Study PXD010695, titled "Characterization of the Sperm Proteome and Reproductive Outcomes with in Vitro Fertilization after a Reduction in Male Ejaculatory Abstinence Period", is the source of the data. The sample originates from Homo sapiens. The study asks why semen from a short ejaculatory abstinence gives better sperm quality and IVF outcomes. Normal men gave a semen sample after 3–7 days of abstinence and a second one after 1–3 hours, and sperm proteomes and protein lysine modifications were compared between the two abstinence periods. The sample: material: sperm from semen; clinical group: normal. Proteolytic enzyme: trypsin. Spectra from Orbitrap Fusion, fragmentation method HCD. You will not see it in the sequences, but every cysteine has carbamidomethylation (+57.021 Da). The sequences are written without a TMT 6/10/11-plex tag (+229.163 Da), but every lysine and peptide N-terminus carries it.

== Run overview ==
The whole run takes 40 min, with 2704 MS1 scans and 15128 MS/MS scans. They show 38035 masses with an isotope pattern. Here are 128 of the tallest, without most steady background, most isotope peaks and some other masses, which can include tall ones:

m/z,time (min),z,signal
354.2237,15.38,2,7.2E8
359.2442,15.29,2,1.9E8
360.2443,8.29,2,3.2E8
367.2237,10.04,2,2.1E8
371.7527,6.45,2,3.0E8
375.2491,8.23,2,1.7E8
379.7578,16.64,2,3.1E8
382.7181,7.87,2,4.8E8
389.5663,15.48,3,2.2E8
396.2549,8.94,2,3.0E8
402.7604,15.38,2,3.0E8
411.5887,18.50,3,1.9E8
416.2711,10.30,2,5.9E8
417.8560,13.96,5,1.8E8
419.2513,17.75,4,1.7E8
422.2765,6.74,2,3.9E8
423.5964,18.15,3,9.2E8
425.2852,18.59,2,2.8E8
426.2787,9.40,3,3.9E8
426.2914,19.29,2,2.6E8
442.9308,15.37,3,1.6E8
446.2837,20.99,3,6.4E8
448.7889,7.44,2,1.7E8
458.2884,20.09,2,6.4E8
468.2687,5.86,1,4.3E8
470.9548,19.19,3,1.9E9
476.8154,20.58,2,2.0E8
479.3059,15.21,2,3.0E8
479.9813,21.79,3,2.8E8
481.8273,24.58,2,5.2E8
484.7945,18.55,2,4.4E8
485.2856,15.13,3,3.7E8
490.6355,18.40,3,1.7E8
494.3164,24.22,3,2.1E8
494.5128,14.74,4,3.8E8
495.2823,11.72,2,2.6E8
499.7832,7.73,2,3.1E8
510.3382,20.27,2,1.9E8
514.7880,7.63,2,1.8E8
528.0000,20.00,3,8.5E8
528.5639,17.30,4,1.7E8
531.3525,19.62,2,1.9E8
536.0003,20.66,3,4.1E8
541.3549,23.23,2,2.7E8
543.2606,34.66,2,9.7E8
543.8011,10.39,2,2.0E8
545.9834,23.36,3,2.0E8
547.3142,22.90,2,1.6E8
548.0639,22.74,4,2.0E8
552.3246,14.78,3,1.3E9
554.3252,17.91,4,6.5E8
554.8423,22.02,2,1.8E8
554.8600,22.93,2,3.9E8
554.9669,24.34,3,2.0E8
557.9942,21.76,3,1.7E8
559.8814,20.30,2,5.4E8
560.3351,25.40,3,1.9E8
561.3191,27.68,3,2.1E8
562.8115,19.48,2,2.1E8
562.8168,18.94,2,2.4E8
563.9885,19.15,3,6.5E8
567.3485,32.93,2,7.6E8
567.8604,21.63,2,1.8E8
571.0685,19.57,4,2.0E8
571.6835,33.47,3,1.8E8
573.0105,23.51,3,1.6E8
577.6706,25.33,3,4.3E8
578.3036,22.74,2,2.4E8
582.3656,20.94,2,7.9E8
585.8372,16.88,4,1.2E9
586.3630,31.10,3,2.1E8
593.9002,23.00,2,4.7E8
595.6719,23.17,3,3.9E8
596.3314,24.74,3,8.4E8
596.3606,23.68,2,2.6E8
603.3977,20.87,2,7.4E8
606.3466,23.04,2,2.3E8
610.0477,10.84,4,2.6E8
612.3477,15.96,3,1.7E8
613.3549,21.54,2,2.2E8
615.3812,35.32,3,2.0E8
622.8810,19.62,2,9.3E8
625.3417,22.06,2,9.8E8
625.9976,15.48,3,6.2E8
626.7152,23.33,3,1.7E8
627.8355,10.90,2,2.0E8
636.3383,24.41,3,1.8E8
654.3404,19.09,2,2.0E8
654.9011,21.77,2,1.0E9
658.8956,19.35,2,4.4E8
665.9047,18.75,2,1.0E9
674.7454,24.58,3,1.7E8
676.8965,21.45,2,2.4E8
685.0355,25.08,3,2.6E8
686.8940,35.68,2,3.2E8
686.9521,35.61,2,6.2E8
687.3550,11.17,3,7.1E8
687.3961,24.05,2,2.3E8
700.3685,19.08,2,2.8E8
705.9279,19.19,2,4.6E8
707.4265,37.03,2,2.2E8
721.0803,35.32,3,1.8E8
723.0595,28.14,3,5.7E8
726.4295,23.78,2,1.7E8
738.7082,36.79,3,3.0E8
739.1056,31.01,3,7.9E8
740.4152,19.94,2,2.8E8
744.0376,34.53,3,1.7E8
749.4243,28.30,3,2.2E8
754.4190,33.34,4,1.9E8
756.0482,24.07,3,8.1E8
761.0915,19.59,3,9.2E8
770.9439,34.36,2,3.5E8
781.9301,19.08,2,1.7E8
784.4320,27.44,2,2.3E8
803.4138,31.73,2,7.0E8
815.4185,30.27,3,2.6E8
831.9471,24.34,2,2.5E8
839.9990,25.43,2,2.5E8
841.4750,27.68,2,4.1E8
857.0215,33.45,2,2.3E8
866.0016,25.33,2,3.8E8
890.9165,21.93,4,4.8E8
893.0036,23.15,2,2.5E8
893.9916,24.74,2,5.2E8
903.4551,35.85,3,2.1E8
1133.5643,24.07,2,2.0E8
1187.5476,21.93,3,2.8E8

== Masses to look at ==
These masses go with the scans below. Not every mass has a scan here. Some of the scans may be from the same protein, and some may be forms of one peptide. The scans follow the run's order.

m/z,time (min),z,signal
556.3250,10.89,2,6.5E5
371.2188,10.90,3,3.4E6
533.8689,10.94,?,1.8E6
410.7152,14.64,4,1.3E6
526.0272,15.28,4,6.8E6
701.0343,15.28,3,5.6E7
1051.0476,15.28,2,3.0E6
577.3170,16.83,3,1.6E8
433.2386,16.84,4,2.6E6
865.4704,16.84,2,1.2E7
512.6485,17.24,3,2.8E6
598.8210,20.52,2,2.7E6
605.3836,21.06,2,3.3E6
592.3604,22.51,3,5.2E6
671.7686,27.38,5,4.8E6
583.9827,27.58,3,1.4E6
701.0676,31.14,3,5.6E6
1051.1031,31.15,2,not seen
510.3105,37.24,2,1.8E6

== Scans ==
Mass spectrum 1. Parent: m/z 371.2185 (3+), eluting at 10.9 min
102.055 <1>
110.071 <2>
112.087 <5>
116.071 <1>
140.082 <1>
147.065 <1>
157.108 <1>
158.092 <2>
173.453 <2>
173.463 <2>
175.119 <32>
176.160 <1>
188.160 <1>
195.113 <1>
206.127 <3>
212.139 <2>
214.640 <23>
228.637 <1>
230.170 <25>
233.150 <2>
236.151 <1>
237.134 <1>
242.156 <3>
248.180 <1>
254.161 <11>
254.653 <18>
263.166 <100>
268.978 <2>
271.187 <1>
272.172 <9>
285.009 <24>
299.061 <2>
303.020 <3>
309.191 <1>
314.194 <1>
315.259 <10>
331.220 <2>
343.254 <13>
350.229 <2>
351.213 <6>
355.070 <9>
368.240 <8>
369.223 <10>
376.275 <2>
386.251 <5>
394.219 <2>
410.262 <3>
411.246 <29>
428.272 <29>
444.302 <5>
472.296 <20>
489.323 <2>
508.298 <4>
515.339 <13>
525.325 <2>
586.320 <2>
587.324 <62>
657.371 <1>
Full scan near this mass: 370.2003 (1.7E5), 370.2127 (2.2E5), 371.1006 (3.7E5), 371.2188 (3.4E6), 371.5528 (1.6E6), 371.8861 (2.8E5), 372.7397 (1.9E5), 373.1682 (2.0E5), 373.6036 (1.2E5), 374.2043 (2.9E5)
Leading candidate: IEDPPRR
Assignment confidence: near certain
Alternative assignments: -
From: Actin-related protein 2 (ACTR2, P61160)
Peak assignments:
102.055 → Imm-E
112.087 → Imm-R-17
157.108 → y1-18
158.092 → y1-17
175.119 → y1
195.113 → internal PP
206.127 → y3-17^2+
214.640 → y3^2+
230.170 → tag ion
254.161 → internal PR
254.653 → y4-17^2+
263.166 → y4^2+
314.194 → y2-17
315.259 → a1
331.220 → y2
343.254 → b1
351.213 → internal PPR
410.262 → y3-18
411.246 → y3-17
428.272 → y3
444.302 → a2
472.296 → b2
508.298 → y4-17
525.325 → y4
587.324 → b3

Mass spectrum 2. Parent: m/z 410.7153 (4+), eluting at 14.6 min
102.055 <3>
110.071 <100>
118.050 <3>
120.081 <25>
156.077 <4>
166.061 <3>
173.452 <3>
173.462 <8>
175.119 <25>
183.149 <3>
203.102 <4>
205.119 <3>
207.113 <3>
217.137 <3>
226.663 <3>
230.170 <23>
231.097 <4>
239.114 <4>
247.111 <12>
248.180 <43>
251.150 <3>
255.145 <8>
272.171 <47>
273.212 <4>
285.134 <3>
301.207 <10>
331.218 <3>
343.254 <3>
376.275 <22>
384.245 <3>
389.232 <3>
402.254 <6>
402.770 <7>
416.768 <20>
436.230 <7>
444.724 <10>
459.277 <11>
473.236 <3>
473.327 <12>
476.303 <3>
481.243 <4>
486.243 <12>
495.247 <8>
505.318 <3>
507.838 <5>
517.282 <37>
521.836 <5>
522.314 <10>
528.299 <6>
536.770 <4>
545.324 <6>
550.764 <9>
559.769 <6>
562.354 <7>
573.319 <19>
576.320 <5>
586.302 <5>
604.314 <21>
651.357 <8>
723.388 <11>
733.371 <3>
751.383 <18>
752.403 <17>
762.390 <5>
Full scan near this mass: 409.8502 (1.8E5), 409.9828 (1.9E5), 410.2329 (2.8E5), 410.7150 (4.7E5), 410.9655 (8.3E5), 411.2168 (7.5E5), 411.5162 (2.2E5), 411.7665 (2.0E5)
Leading candidate: ATDSFHTELHPR
Assignment confidence: near certain
Alternative assignments: -
From: Dickkopf-like protein 1 (DKKL1, Q9UK85)
Peak assignments:
102.055 → Imm-E
110.071 → Imm-H
120.081 → Imm-F
175.119 → y1
203.102 → internal TE-28
205.119 → y3^2+
230.170 → tag ion
231.097 → internal TE
239.114 → internal HT
251.150 → internal LH
255.145 → y2-17
272.171 → y2
273.212 → a1
285.134 → internal FH
301.207 → b1
384.245 → b2-18
402.254 → b2
436.230 → y7-18^2+
444.724 → b6^2+
481.243 → internal HTEL
486.243 → b7-18^2+
495.247 → b7^2+
517.282 → b3
522.314 → y4
550.764 → b8-18^2+
559.769 → b8^2+
576.320 → a4
586.302 → b4-18
604.314 → b4
651.357 → y5
723.388 → a5
733.371 → b11^2+
751.383 → b5
752.403 → y6

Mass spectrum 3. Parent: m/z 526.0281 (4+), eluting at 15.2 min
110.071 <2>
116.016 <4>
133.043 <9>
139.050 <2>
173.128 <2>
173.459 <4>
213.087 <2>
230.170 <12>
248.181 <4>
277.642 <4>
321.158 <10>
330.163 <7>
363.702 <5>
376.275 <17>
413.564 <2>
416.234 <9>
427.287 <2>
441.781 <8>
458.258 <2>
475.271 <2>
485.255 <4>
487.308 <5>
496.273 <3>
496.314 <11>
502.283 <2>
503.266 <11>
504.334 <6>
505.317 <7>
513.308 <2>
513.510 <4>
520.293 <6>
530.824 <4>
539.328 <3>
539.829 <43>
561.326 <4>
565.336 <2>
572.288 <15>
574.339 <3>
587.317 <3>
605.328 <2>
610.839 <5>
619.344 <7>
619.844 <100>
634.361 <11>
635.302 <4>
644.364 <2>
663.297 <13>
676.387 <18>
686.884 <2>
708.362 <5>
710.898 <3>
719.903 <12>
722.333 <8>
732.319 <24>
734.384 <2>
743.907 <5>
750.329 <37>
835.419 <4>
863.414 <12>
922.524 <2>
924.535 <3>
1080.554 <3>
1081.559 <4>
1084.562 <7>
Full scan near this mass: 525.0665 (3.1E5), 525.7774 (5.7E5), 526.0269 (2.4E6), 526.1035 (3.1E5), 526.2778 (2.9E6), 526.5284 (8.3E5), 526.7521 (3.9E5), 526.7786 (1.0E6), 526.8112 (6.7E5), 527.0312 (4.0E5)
Leading candidate: GESCSLCSKEEK
Assignment confidence: near certain
Alternative assignments: -
From: GLIPR1-like protein 1 (GLIPR1L1, Q6UWM5)
Peak assignments:
133.043 → Imm-C(cam)
230.170 → tag ion
376.275 → y1
413.564 → y6^3+
416.234 → b2
475.271 → a3
485.255 → b3-18
487.308 → y2-18
496.314 → y4^2+
503.266 → b3
505.317 → y2
530.824 → y5-18^2+
539.829 → y5^2+
574.339 → internal SKE
587.317 → internal CSK-18
605.328 → internal CSK
610.839 → y6-18^2+
619.844 → y6^2+
634.361 → y3
635.302 → a4
663.297 → b4
676.387 → y7^2+
710.898 → y8-18^2+
719.903 → y8^2+
722.333 → a5
732.319 → b5-18
750.329 → b5
835.419 → a6
863.414 → b6

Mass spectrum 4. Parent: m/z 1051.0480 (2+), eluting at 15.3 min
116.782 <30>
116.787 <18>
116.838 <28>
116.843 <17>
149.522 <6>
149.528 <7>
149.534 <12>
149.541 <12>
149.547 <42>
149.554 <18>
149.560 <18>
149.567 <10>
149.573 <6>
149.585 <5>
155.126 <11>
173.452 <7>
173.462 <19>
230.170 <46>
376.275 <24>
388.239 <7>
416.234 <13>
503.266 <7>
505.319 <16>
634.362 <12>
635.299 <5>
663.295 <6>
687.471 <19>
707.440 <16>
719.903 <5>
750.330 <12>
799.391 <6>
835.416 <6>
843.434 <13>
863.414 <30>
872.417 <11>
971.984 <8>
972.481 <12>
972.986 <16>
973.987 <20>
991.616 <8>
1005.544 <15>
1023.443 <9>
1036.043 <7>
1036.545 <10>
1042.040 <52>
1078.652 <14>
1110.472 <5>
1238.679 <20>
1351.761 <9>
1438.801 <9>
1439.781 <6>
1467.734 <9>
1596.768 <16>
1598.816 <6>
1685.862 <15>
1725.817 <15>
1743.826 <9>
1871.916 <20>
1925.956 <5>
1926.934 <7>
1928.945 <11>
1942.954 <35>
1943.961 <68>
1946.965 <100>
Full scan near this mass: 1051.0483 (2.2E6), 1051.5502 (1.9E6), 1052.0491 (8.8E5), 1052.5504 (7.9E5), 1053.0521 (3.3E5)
The same neutral mass as scan 3, in a different charge state and at about the same time. Recurring here: that scan's b3, b4, b5, b6, y1, y2, y3 and y8^2+.
Leading candidate: GESCSLCSKEEK
Assignment confidence: near certain
Alternative assignments: -
From: GLIPR1-like protein 1 (GLIPR1L1, Q6UWM5)
Peak assignments:
230.170 → tag ion
376.275 → y1
388.239 → a2
416.234 → b2
503.266 → b3
505.319 → y2
634.362 → y3
635.299 → a4
663.295 → b4
719.903 → y8^2+
750.330 → b5
835.416 → a6
843.434 → y10^2+
863.414 → b6
991.616 → y4
1023.443 → b7
1042.040 → p-18^2+
1078.652 → y5
1110.472 → b8
1238.679 → y6
1351.761 → y7
1438.801 → y8
1467.734 → b9
1596.768 → b10
1598.816 → y9
1685.862 → y10
1725.817 → b11

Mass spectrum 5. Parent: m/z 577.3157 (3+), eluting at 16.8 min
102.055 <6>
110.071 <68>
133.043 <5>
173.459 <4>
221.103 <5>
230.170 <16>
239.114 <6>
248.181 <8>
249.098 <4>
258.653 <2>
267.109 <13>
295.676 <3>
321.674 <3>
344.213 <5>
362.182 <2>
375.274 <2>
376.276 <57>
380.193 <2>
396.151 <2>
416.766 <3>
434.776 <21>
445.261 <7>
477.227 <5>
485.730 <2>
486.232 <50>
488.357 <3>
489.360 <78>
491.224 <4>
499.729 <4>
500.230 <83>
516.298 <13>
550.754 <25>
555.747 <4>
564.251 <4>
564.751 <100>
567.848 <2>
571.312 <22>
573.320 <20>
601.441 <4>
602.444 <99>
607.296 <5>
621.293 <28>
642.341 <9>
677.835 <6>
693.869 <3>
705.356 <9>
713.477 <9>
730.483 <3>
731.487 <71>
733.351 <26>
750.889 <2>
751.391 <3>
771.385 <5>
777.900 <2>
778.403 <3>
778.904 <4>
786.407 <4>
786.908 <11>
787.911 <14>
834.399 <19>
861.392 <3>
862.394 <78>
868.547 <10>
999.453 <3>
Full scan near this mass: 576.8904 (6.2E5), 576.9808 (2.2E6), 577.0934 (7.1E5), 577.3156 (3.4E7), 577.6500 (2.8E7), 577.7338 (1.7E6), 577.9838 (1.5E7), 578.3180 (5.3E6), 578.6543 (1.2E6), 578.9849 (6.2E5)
Leading candidate: NTAGCEHELLK
Assignment confidence: near certain
Alternative assignments: -
From: Cysteine-rich secretory protein 2 (CRISP2, P16562)
Peak assignments:
102.055 → Imm-E
110.071 → Imm-H
133.043 → Imm-C(cam)
230.170 → tag ion
239.114 → internal EH-28
249.098 → internal EH-18
267.109 → internal EH
344.213 → b1
362.182 → internal HEL-18
376.276 → y1
380.193 → internal HEL
396.151 → internal EHE
434.776 → y5^2+
445.261 → b2
489.360 → y2
491.224 → b7-18^2+
500.230 → b7^2+
516.298 → b3
555.747 → b8-18^2+
564.751 → b8^2+
571.312 → p-18^3+
573.320 → b4
602.444 → y3
621.293 → b9^2+
677.835 → b10^2+
693.869 → y10^2+
705.356 → a5
713.477 → y4-18
731.487 → y4
733.351 → b5
834.399 → a6
862.394 → b6
868.547 → y5
999.453 → b7

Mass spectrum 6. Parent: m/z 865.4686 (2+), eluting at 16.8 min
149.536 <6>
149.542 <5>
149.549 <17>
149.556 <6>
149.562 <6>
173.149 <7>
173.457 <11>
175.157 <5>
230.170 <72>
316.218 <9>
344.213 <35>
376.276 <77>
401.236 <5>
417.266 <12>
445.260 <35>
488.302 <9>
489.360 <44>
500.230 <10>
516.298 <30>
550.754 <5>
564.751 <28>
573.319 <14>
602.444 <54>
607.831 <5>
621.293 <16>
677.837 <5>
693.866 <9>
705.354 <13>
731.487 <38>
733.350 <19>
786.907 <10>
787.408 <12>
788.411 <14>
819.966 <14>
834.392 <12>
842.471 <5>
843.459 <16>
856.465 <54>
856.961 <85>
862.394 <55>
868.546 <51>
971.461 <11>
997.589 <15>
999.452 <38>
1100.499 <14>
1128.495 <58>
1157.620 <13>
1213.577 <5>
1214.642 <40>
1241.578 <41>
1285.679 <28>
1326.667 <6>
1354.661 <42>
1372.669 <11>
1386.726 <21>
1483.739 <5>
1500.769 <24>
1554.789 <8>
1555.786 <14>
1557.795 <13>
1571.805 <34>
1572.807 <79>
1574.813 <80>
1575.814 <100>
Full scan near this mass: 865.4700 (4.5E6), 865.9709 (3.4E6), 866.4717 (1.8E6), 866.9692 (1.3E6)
The same neutral mass as scan 5, in a different charge state and at about the same time. Recurring here: that scan's b9^2+, b10^2+, y1, y2, y3, y4, y5 and y10^2+.
Leading candidate: NTAGCEHELLK
Assignment confidence: near certain
Alternative assignments: -
From: Cysteine-rich secretory protein 2 (CRISP2, P16562)
Peak assignments:
230.170 → tag ion
316.218 → a1
344.213 → b1
376.276 → y1
417.266 → a2
445.260 → b2
488.302 → a3
489.360 → y2
500.230 → b7^2+
516.298 → b3
564.751 → b8^2+
573.319 → b4
602.444 → y3
621.293 → b9^2+
677.837 → b10^2+
693.866 → y10^2+
705.354 → a5
731.487 → y4
733.350 → b5
856.465 → p-18^2+
856.961 → p-17^2+
862.394 → b6
868.546 → y5
971.461 → a7
997.589 → y6
999.452 → b7
1100.499 → a8
1128.495 → b8
1157.620 → y7
1213.577 → a9
1214.642 → y8
1241.578 → b9
1285.679 → y9
1326.667 → a10
1354.661 → b10
1386.726 → y10

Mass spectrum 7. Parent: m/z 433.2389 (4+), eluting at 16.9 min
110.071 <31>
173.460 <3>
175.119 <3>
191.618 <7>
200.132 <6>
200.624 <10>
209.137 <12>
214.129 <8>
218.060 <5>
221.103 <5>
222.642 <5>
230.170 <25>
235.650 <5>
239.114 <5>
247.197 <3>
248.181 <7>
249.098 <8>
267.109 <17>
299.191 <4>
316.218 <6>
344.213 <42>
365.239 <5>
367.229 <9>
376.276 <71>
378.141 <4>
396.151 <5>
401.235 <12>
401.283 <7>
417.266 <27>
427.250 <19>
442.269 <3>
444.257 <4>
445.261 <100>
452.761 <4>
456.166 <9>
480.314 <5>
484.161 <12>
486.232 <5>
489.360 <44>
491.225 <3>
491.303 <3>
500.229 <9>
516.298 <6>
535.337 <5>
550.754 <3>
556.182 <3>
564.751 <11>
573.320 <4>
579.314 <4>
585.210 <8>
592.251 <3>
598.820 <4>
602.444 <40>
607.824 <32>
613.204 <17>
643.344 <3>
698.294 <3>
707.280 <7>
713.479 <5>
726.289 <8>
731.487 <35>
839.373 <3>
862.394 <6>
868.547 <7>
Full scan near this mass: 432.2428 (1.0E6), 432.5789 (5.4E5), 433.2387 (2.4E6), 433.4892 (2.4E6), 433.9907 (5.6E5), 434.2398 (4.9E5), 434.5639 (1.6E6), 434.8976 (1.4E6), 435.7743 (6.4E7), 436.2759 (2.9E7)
Same neutral mass as scan 5, at another charge and at about the same time. Shared peaks include that scan's b6, b7^2+, b8^2+, y1, y2, y3, y4 and y5.
Leading candidate: NTAGCEHELLK
Assignment confidence: near certain
Alternative assignments: -
From: Cysteine-rich secretory protein 2 (CRISP2, P16562)
Peak assignments:
110.071 → Imm-H
218.060 → internal GC
230.170 → tag ion
239.114 → internal EH-28
249.098 → internal EH-18
267.109 → internal EH
316.218 → a1
344.213 → b1
376.276 → y1
378.141 → internal EHE-18
396.151 → internal EHE
417.266 → a2
427.250 → b2-18
445.261 → b2
484.161 → internal GCEH
489.360 → y2
491.225 → b7-18^2+
500.229 → b7^2+
516.298 → b3
556.182 → internal CEHE
564.751 → b8^2+
573.320 → b4
579.314 → y7^2+
598.820 → y8-18^2+
602.444 → y3
607.824 → y8^2+
643.344 → y9^2+
713.479 → y4-18
731.487 → y4
862.394 → b6
868.547 → y5

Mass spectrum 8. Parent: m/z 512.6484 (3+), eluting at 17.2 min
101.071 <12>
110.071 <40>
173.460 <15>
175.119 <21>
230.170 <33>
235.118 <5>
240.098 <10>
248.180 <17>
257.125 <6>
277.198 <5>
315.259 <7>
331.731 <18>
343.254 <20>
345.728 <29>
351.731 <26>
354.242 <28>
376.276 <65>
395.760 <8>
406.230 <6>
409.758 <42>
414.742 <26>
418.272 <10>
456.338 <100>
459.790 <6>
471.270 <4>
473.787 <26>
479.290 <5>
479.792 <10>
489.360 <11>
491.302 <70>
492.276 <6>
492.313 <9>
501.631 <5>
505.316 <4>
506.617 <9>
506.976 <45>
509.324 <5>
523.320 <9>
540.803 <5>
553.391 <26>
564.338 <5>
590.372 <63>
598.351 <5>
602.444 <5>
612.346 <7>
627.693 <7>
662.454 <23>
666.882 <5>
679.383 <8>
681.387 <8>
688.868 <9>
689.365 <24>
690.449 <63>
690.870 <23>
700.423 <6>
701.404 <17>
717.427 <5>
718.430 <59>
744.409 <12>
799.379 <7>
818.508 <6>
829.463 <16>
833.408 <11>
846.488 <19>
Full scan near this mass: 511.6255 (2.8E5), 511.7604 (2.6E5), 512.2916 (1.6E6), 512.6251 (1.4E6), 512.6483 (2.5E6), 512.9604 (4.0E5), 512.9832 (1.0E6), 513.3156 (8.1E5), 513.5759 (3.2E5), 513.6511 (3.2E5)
Leading candidate: LLYAGADVQK
Assignment confidence: very likely
Alternative assignments: -
From: Ankyrin repeat and SOCS box protein 5 (ASB5, Q8WWX0)
Peak assignments:
101.071 → Imm-Q
230.170 → tag ion
315.259 → a1
343.254 → b1
376.276 → y1
414.742 → y6-18^2+
456.338 → b2
540.803 → y8^2+
700.423 → y4-18
701.404 → y4-17
718.430 → y4
829.463 → y6-17
846.488 → y6

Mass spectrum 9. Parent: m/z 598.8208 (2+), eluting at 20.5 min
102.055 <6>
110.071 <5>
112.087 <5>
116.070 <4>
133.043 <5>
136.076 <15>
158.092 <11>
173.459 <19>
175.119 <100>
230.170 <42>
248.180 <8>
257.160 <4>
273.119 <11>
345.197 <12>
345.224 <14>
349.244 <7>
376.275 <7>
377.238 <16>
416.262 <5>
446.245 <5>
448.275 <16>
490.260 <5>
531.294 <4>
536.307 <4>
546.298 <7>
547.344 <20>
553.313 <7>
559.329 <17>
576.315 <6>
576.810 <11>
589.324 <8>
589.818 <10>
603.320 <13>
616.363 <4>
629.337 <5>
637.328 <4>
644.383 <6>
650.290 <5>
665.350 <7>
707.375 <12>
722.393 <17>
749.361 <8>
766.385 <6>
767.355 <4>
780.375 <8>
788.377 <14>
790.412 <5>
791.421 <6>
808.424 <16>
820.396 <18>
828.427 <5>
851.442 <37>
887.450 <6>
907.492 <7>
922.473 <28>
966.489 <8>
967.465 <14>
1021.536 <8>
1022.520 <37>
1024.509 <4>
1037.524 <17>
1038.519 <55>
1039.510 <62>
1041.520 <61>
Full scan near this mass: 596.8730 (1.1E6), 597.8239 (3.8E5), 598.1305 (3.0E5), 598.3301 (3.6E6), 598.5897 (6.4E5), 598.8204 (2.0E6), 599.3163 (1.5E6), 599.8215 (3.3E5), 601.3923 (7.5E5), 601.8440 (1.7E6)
Leading candidate: FAVCTVDR
Assignment confidence: near certain
Alternative assignments: -
From: Intraflagellar transport protein 172 homolog (IFT172, Q9UG01)
Peak assignments:
112.087 → Imm-R-17
133.043 → Imm-C(cam)
158.092 → y1-17
175.119 → y1
230.170 → tag ion
273.119 → y2-17
349.244 → a1
377.238 → b1
448.275 → b2
490.260 → y4
547.344 → b3
589.818 → p-18^2+
650.290 → y5
707.375 → b4
749.361 → y6
790.412 → b5-18
808.424 → b5
820.396 → y7
907.492 → b6
1022.520 → b7

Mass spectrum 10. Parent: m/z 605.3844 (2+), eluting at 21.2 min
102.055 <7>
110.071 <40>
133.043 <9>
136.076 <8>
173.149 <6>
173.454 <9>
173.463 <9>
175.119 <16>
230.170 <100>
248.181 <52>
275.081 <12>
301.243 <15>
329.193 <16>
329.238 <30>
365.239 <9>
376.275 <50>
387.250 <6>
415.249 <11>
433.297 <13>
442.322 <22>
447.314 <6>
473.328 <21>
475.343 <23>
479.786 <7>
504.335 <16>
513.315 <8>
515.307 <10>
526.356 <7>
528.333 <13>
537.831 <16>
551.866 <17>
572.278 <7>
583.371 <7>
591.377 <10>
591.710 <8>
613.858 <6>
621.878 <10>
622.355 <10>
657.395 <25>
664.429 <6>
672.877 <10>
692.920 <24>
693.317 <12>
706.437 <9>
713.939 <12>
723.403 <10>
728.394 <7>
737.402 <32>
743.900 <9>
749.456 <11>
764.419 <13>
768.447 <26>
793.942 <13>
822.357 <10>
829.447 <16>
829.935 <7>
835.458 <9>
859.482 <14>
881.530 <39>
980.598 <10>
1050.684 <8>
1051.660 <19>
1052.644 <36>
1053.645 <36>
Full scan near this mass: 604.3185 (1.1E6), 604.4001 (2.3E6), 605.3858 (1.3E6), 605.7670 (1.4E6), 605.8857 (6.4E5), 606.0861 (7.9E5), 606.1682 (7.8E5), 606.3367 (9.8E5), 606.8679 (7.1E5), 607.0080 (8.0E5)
Leading candidate: VLYTAGK
Assignment confidence: very likely
Alternative assignments: -
From: Intraflagellar transport protein 80 homolog (IFT80, Q9P2H3)
Peak assignments:
136.076 → Imm-Y
230.170 → tag ion
301.243 → a1
329.238 → b1
376.275 → y1
433.297 → y2
442.322 → b2
504.335 → y3
706.437 → b4
768.447 → y5
881.530 → y6

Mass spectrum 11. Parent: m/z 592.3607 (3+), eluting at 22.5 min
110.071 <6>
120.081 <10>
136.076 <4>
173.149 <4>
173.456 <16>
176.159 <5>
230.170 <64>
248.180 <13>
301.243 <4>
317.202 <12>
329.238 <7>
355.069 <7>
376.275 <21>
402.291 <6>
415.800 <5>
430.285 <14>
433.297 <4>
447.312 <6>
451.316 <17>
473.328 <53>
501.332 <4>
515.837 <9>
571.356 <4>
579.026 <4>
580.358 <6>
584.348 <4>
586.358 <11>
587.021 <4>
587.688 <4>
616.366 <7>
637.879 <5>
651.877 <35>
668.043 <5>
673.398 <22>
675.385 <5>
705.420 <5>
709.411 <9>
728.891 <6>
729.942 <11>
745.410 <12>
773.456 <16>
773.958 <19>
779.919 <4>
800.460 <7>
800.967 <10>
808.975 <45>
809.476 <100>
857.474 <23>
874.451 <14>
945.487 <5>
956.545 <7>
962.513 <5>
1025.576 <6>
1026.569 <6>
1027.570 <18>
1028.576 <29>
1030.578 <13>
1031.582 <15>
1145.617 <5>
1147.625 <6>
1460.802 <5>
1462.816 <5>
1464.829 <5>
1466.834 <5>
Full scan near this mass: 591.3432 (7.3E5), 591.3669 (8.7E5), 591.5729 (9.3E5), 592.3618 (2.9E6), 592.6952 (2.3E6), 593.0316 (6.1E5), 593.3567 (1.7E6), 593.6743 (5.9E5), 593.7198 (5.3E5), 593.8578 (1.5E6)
Leading candidate: SIWEEAKPK
Assignment confidence: near certain
Alternative assignments: -
From: Intraflagellar transport protein 172 homolog (IFT172, Q9UG01)
Peak assignments:
230.170 → tag ion
317.202 → b1
376.275 → y1
402.291 → a2
415.800 → y3^2+
430.285 → b2
451.316 → y4^2+
473.328 → y2
515.837 → y5^2+
571.356 → y6-18^2+
580.358 → y6^2+
586.358 → p-18^3+
616.366 → b3
651.877 → b7^2+
673.398 → y7^2+
729.942 → y8^2+
745.410 → b4
874.451 → b5
945.487 → b6

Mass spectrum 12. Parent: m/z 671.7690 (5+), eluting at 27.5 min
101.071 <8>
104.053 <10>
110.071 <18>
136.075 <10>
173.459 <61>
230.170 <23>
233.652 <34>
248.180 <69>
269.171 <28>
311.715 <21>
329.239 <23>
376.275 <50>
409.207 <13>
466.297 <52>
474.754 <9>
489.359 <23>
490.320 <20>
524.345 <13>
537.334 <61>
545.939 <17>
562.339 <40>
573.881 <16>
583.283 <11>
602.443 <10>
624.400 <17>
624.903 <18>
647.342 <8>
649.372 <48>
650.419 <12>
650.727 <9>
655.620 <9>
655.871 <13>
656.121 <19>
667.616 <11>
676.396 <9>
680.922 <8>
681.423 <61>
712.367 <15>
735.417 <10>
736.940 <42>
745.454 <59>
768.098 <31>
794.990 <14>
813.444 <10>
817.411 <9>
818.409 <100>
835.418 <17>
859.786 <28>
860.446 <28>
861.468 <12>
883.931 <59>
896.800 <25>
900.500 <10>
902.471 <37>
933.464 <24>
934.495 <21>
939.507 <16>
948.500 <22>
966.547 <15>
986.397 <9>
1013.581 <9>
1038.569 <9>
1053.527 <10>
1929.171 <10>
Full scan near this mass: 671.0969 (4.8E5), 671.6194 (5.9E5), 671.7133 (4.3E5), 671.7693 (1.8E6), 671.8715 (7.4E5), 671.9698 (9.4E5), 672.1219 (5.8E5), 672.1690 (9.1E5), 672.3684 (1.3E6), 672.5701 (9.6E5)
Leading candidate: no peptide assigned

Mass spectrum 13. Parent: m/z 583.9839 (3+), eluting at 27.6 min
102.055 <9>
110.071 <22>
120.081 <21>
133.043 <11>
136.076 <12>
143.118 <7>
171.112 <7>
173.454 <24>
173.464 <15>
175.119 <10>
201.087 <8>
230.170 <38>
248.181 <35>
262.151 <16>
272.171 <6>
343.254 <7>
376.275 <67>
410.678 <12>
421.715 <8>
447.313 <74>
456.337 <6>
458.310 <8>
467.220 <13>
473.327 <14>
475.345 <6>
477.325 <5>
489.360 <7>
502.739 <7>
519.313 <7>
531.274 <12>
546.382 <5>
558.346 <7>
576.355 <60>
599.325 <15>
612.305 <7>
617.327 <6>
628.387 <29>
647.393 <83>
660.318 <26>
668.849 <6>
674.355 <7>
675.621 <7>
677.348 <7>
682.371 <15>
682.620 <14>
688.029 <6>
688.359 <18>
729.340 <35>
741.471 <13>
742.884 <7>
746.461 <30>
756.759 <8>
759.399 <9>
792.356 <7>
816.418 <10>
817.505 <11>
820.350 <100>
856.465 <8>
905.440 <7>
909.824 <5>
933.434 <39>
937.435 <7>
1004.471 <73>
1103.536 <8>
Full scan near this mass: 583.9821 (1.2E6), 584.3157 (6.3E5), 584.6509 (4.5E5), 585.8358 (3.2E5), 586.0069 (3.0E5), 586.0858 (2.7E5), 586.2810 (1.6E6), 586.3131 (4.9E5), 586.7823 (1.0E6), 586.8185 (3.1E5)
Leading candidate: WDECIAVAEAK
Assignment confidence: very likely
Alternative assignments: -
From: Intraflagellar transport protein 172 homolog (IFT172, Q9UG01)
Peak assignments:
102.055 → Imm-E
133.043 → Imm-C(cam)
143.118 → internal AV-28
171.112 → internal AV
201.087 → internal AE
230.170 → tag ion
376.275 → y1
447.313 → y2
531.274 → b2
558.346 → y3-18
576.355 → y3
647.393 → y4
660.318 → b3
746.461 → y5
792.356 → a4
817.505 → y6
820.350 → b4
905.440 → a5
933.434 → b5
1004.471 → b6
1103.536 → b7

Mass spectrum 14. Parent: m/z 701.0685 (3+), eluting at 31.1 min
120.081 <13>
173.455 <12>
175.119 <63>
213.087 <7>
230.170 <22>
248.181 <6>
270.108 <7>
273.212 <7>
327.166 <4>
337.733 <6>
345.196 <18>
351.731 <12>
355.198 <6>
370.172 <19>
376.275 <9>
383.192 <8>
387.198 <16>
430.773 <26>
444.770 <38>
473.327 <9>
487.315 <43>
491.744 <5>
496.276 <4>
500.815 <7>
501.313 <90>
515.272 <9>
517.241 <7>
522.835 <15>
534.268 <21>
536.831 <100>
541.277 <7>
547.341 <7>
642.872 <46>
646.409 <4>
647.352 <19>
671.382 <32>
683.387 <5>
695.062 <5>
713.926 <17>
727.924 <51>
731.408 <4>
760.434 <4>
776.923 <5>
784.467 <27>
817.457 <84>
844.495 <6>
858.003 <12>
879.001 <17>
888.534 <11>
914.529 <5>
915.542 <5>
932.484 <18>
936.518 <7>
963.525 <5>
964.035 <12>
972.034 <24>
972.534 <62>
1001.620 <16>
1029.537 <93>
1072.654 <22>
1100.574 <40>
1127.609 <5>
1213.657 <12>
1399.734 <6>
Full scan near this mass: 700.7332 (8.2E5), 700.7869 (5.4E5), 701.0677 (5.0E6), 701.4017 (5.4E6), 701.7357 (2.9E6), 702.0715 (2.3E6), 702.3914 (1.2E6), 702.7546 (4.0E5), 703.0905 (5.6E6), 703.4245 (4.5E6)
Leading candidate: DKWLAPDGLIFPDR
Assignment confidence: near certain
Alternative assignments: -
From: Protein arginine N-methyltransferase 1 (PRMT1, Q99873)
Peak assignments:
120.081 → Imm-F
175.119 → y1
213.087 → internal PD
230.170 → tag ion
270.108 → internal PDG
345.196 → b1
351.731 → b2^2+
370.172 → y3-17
383.192 → internal PDGL
387.198 → y3
444.770 → b3^2+
496.276 → internal PDGLI
501.313 → b4^2+
515.272 → y9^2+
517.241 → y4-17
534.268 → y4
536.831 → b5^2+
642.872 → b7^2+
647.352 → y5
671.382 → b8^2+
695.062 → p-18^3+
727.924 → b9^2+
760.434 → y6
784.467 → b10^2+
817.457 → y7
858.003 → b11^2+
879.001 → y13^2+
888.534 → b3
932.484 → y8
964.035 → b13^2+
1001.620 → b4
1029.537 → y9
1072.654 → b5
1100.574 → y10
1213.657 → y11
1399.734 → y12

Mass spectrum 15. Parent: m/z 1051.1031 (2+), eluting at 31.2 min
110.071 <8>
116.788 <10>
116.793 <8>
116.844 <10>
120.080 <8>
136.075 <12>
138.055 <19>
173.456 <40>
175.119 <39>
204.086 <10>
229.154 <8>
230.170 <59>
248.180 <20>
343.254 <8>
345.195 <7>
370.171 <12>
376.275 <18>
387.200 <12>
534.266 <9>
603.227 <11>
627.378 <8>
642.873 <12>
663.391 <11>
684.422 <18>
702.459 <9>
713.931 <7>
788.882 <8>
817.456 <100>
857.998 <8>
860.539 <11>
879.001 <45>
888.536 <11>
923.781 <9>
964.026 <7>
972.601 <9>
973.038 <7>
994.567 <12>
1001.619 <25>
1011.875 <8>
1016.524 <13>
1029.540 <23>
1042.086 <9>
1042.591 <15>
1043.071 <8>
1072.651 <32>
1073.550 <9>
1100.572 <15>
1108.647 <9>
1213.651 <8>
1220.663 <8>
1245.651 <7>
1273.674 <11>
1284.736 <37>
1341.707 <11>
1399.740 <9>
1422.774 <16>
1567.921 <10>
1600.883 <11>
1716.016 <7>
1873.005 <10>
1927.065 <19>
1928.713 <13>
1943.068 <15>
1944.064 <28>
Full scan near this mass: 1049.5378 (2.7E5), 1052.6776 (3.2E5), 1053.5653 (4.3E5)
The same neutral mass as scan 14, in a different charge state and at about the same time. Shared peaks include that scan's y3, y4, y7, y9, y10, y11, y12 and y13^2+.
Leading candidate: DKWLAPDGLIFPDR
Assignment confidence: very likely
Alternative assignments: -
From: Protein arginine N-methyltransferase 1 (PRMT1, Q99873)
Peak assignments:
120.080 → Imm-F
175.119 → y1
230.170 → tag ion
345.195 → b1
370.171 → y3-17
387.200 → y3
534.266 → y4
642.873 → b7^2+
702.459 → b2
817.456 → y7
857.998 → b11^2+
860.539 → a3
879.001 → y13^2+
888.536 → b3
964.026 → b13^2+
1001.619 → b4
1029.540 → y9
1042.086 → p-18^2+
1042.591 → p-17^2+
1072.651 → b5
1100.572 → y10
1213.651 → y11
1284.736 → b7
1399.740 → y12
1567.921 → b10
1927.065 → b13

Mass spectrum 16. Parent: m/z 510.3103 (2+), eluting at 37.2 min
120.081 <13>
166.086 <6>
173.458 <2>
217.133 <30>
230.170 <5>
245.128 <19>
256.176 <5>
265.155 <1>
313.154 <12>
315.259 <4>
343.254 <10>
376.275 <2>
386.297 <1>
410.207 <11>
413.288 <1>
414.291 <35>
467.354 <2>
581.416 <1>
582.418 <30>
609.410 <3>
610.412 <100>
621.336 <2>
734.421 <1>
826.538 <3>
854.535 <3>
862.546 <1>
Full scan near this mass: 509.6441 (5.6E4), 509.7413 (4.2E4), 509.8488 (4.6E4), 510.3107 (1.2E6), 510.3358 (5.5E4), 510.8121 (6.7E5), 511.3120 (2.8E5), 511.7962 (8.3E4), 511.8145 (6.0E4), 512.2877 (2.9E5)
Leading candidate: LAPVPFF
Assignment confidence: near certain
Alternative assignments: -
From: Adenine phosphoribosyltransferase (APRT, P07741)
Peak assignments:
120.081 → Imm-F
166.086 → y1
217.133 → internal PF-28
230.170 → tag ion
245.128 → internal PF
313.154 → y2
315.259 → a1
343.254 → b1
386.297 → a2
410.207 → y3
414.291 → b2
582.418 → a4
610.412 → b4
826.538 → a6
854.535 → b6

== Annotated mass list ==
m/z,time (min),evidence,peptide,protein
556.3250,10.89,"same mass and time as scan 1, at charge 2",IEDPPRR,ACTR2
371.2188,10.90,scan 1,IEDPPRR,ACTR2
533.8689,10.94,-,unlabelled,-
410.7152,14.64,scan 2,ATDSFHTELHPR,DKKL1
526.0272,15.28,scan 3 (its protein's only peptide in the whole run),GESCSLCSKEEK,GLIPR1L1 (rests on one peptide)
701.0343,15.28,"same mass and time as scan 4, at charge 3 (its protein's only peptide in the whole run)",GESCSLCSKEEK,GLIPR1L1 (rests on one peptide)
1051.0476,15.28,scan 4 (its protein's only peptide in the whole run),GESCSLCSKEEK,GLIPR1L1 (rests on one peptide)
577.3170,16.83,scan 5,NTAGCEHELLK,CRISP2
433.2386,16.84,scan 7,NTAGCEHELLK,CRISP2
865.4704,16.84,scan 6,NTAGCEHELLK,CRISP2
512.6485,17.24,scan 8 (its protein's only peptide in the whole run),LLYAGADVQK,ASB5 (rests on one peptide)
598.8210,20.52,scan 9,FAVCTVDR,IFT172
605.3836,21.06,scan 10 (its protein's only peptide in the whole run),VLYTAGK,IFT80 (rests on one peptide)
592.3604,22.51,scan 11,SIWEEAKPK,IFT172
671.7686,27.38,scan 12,unlabelled,-
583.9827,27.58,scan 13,WDECIAVAEAK,IFT172
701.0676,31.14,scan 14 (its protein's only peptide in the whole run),DKWLAPDGLIFPDR,PRMT1 (rests on one peptide)
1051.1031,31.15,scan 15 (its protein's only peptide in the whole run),DKWLAPDGLIFPDR,PRMT1 (rests on one peptide)
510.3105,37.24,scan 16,LAPVPFF,APRT

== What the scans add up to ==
- Scans 9, 11 and 13: 3 peptides of Intraflagellar transport protein 172 homolog (IFT172, Q9UG01). These scans cover residues 31-38, 273-281 and 721-731 of its 1749 residues.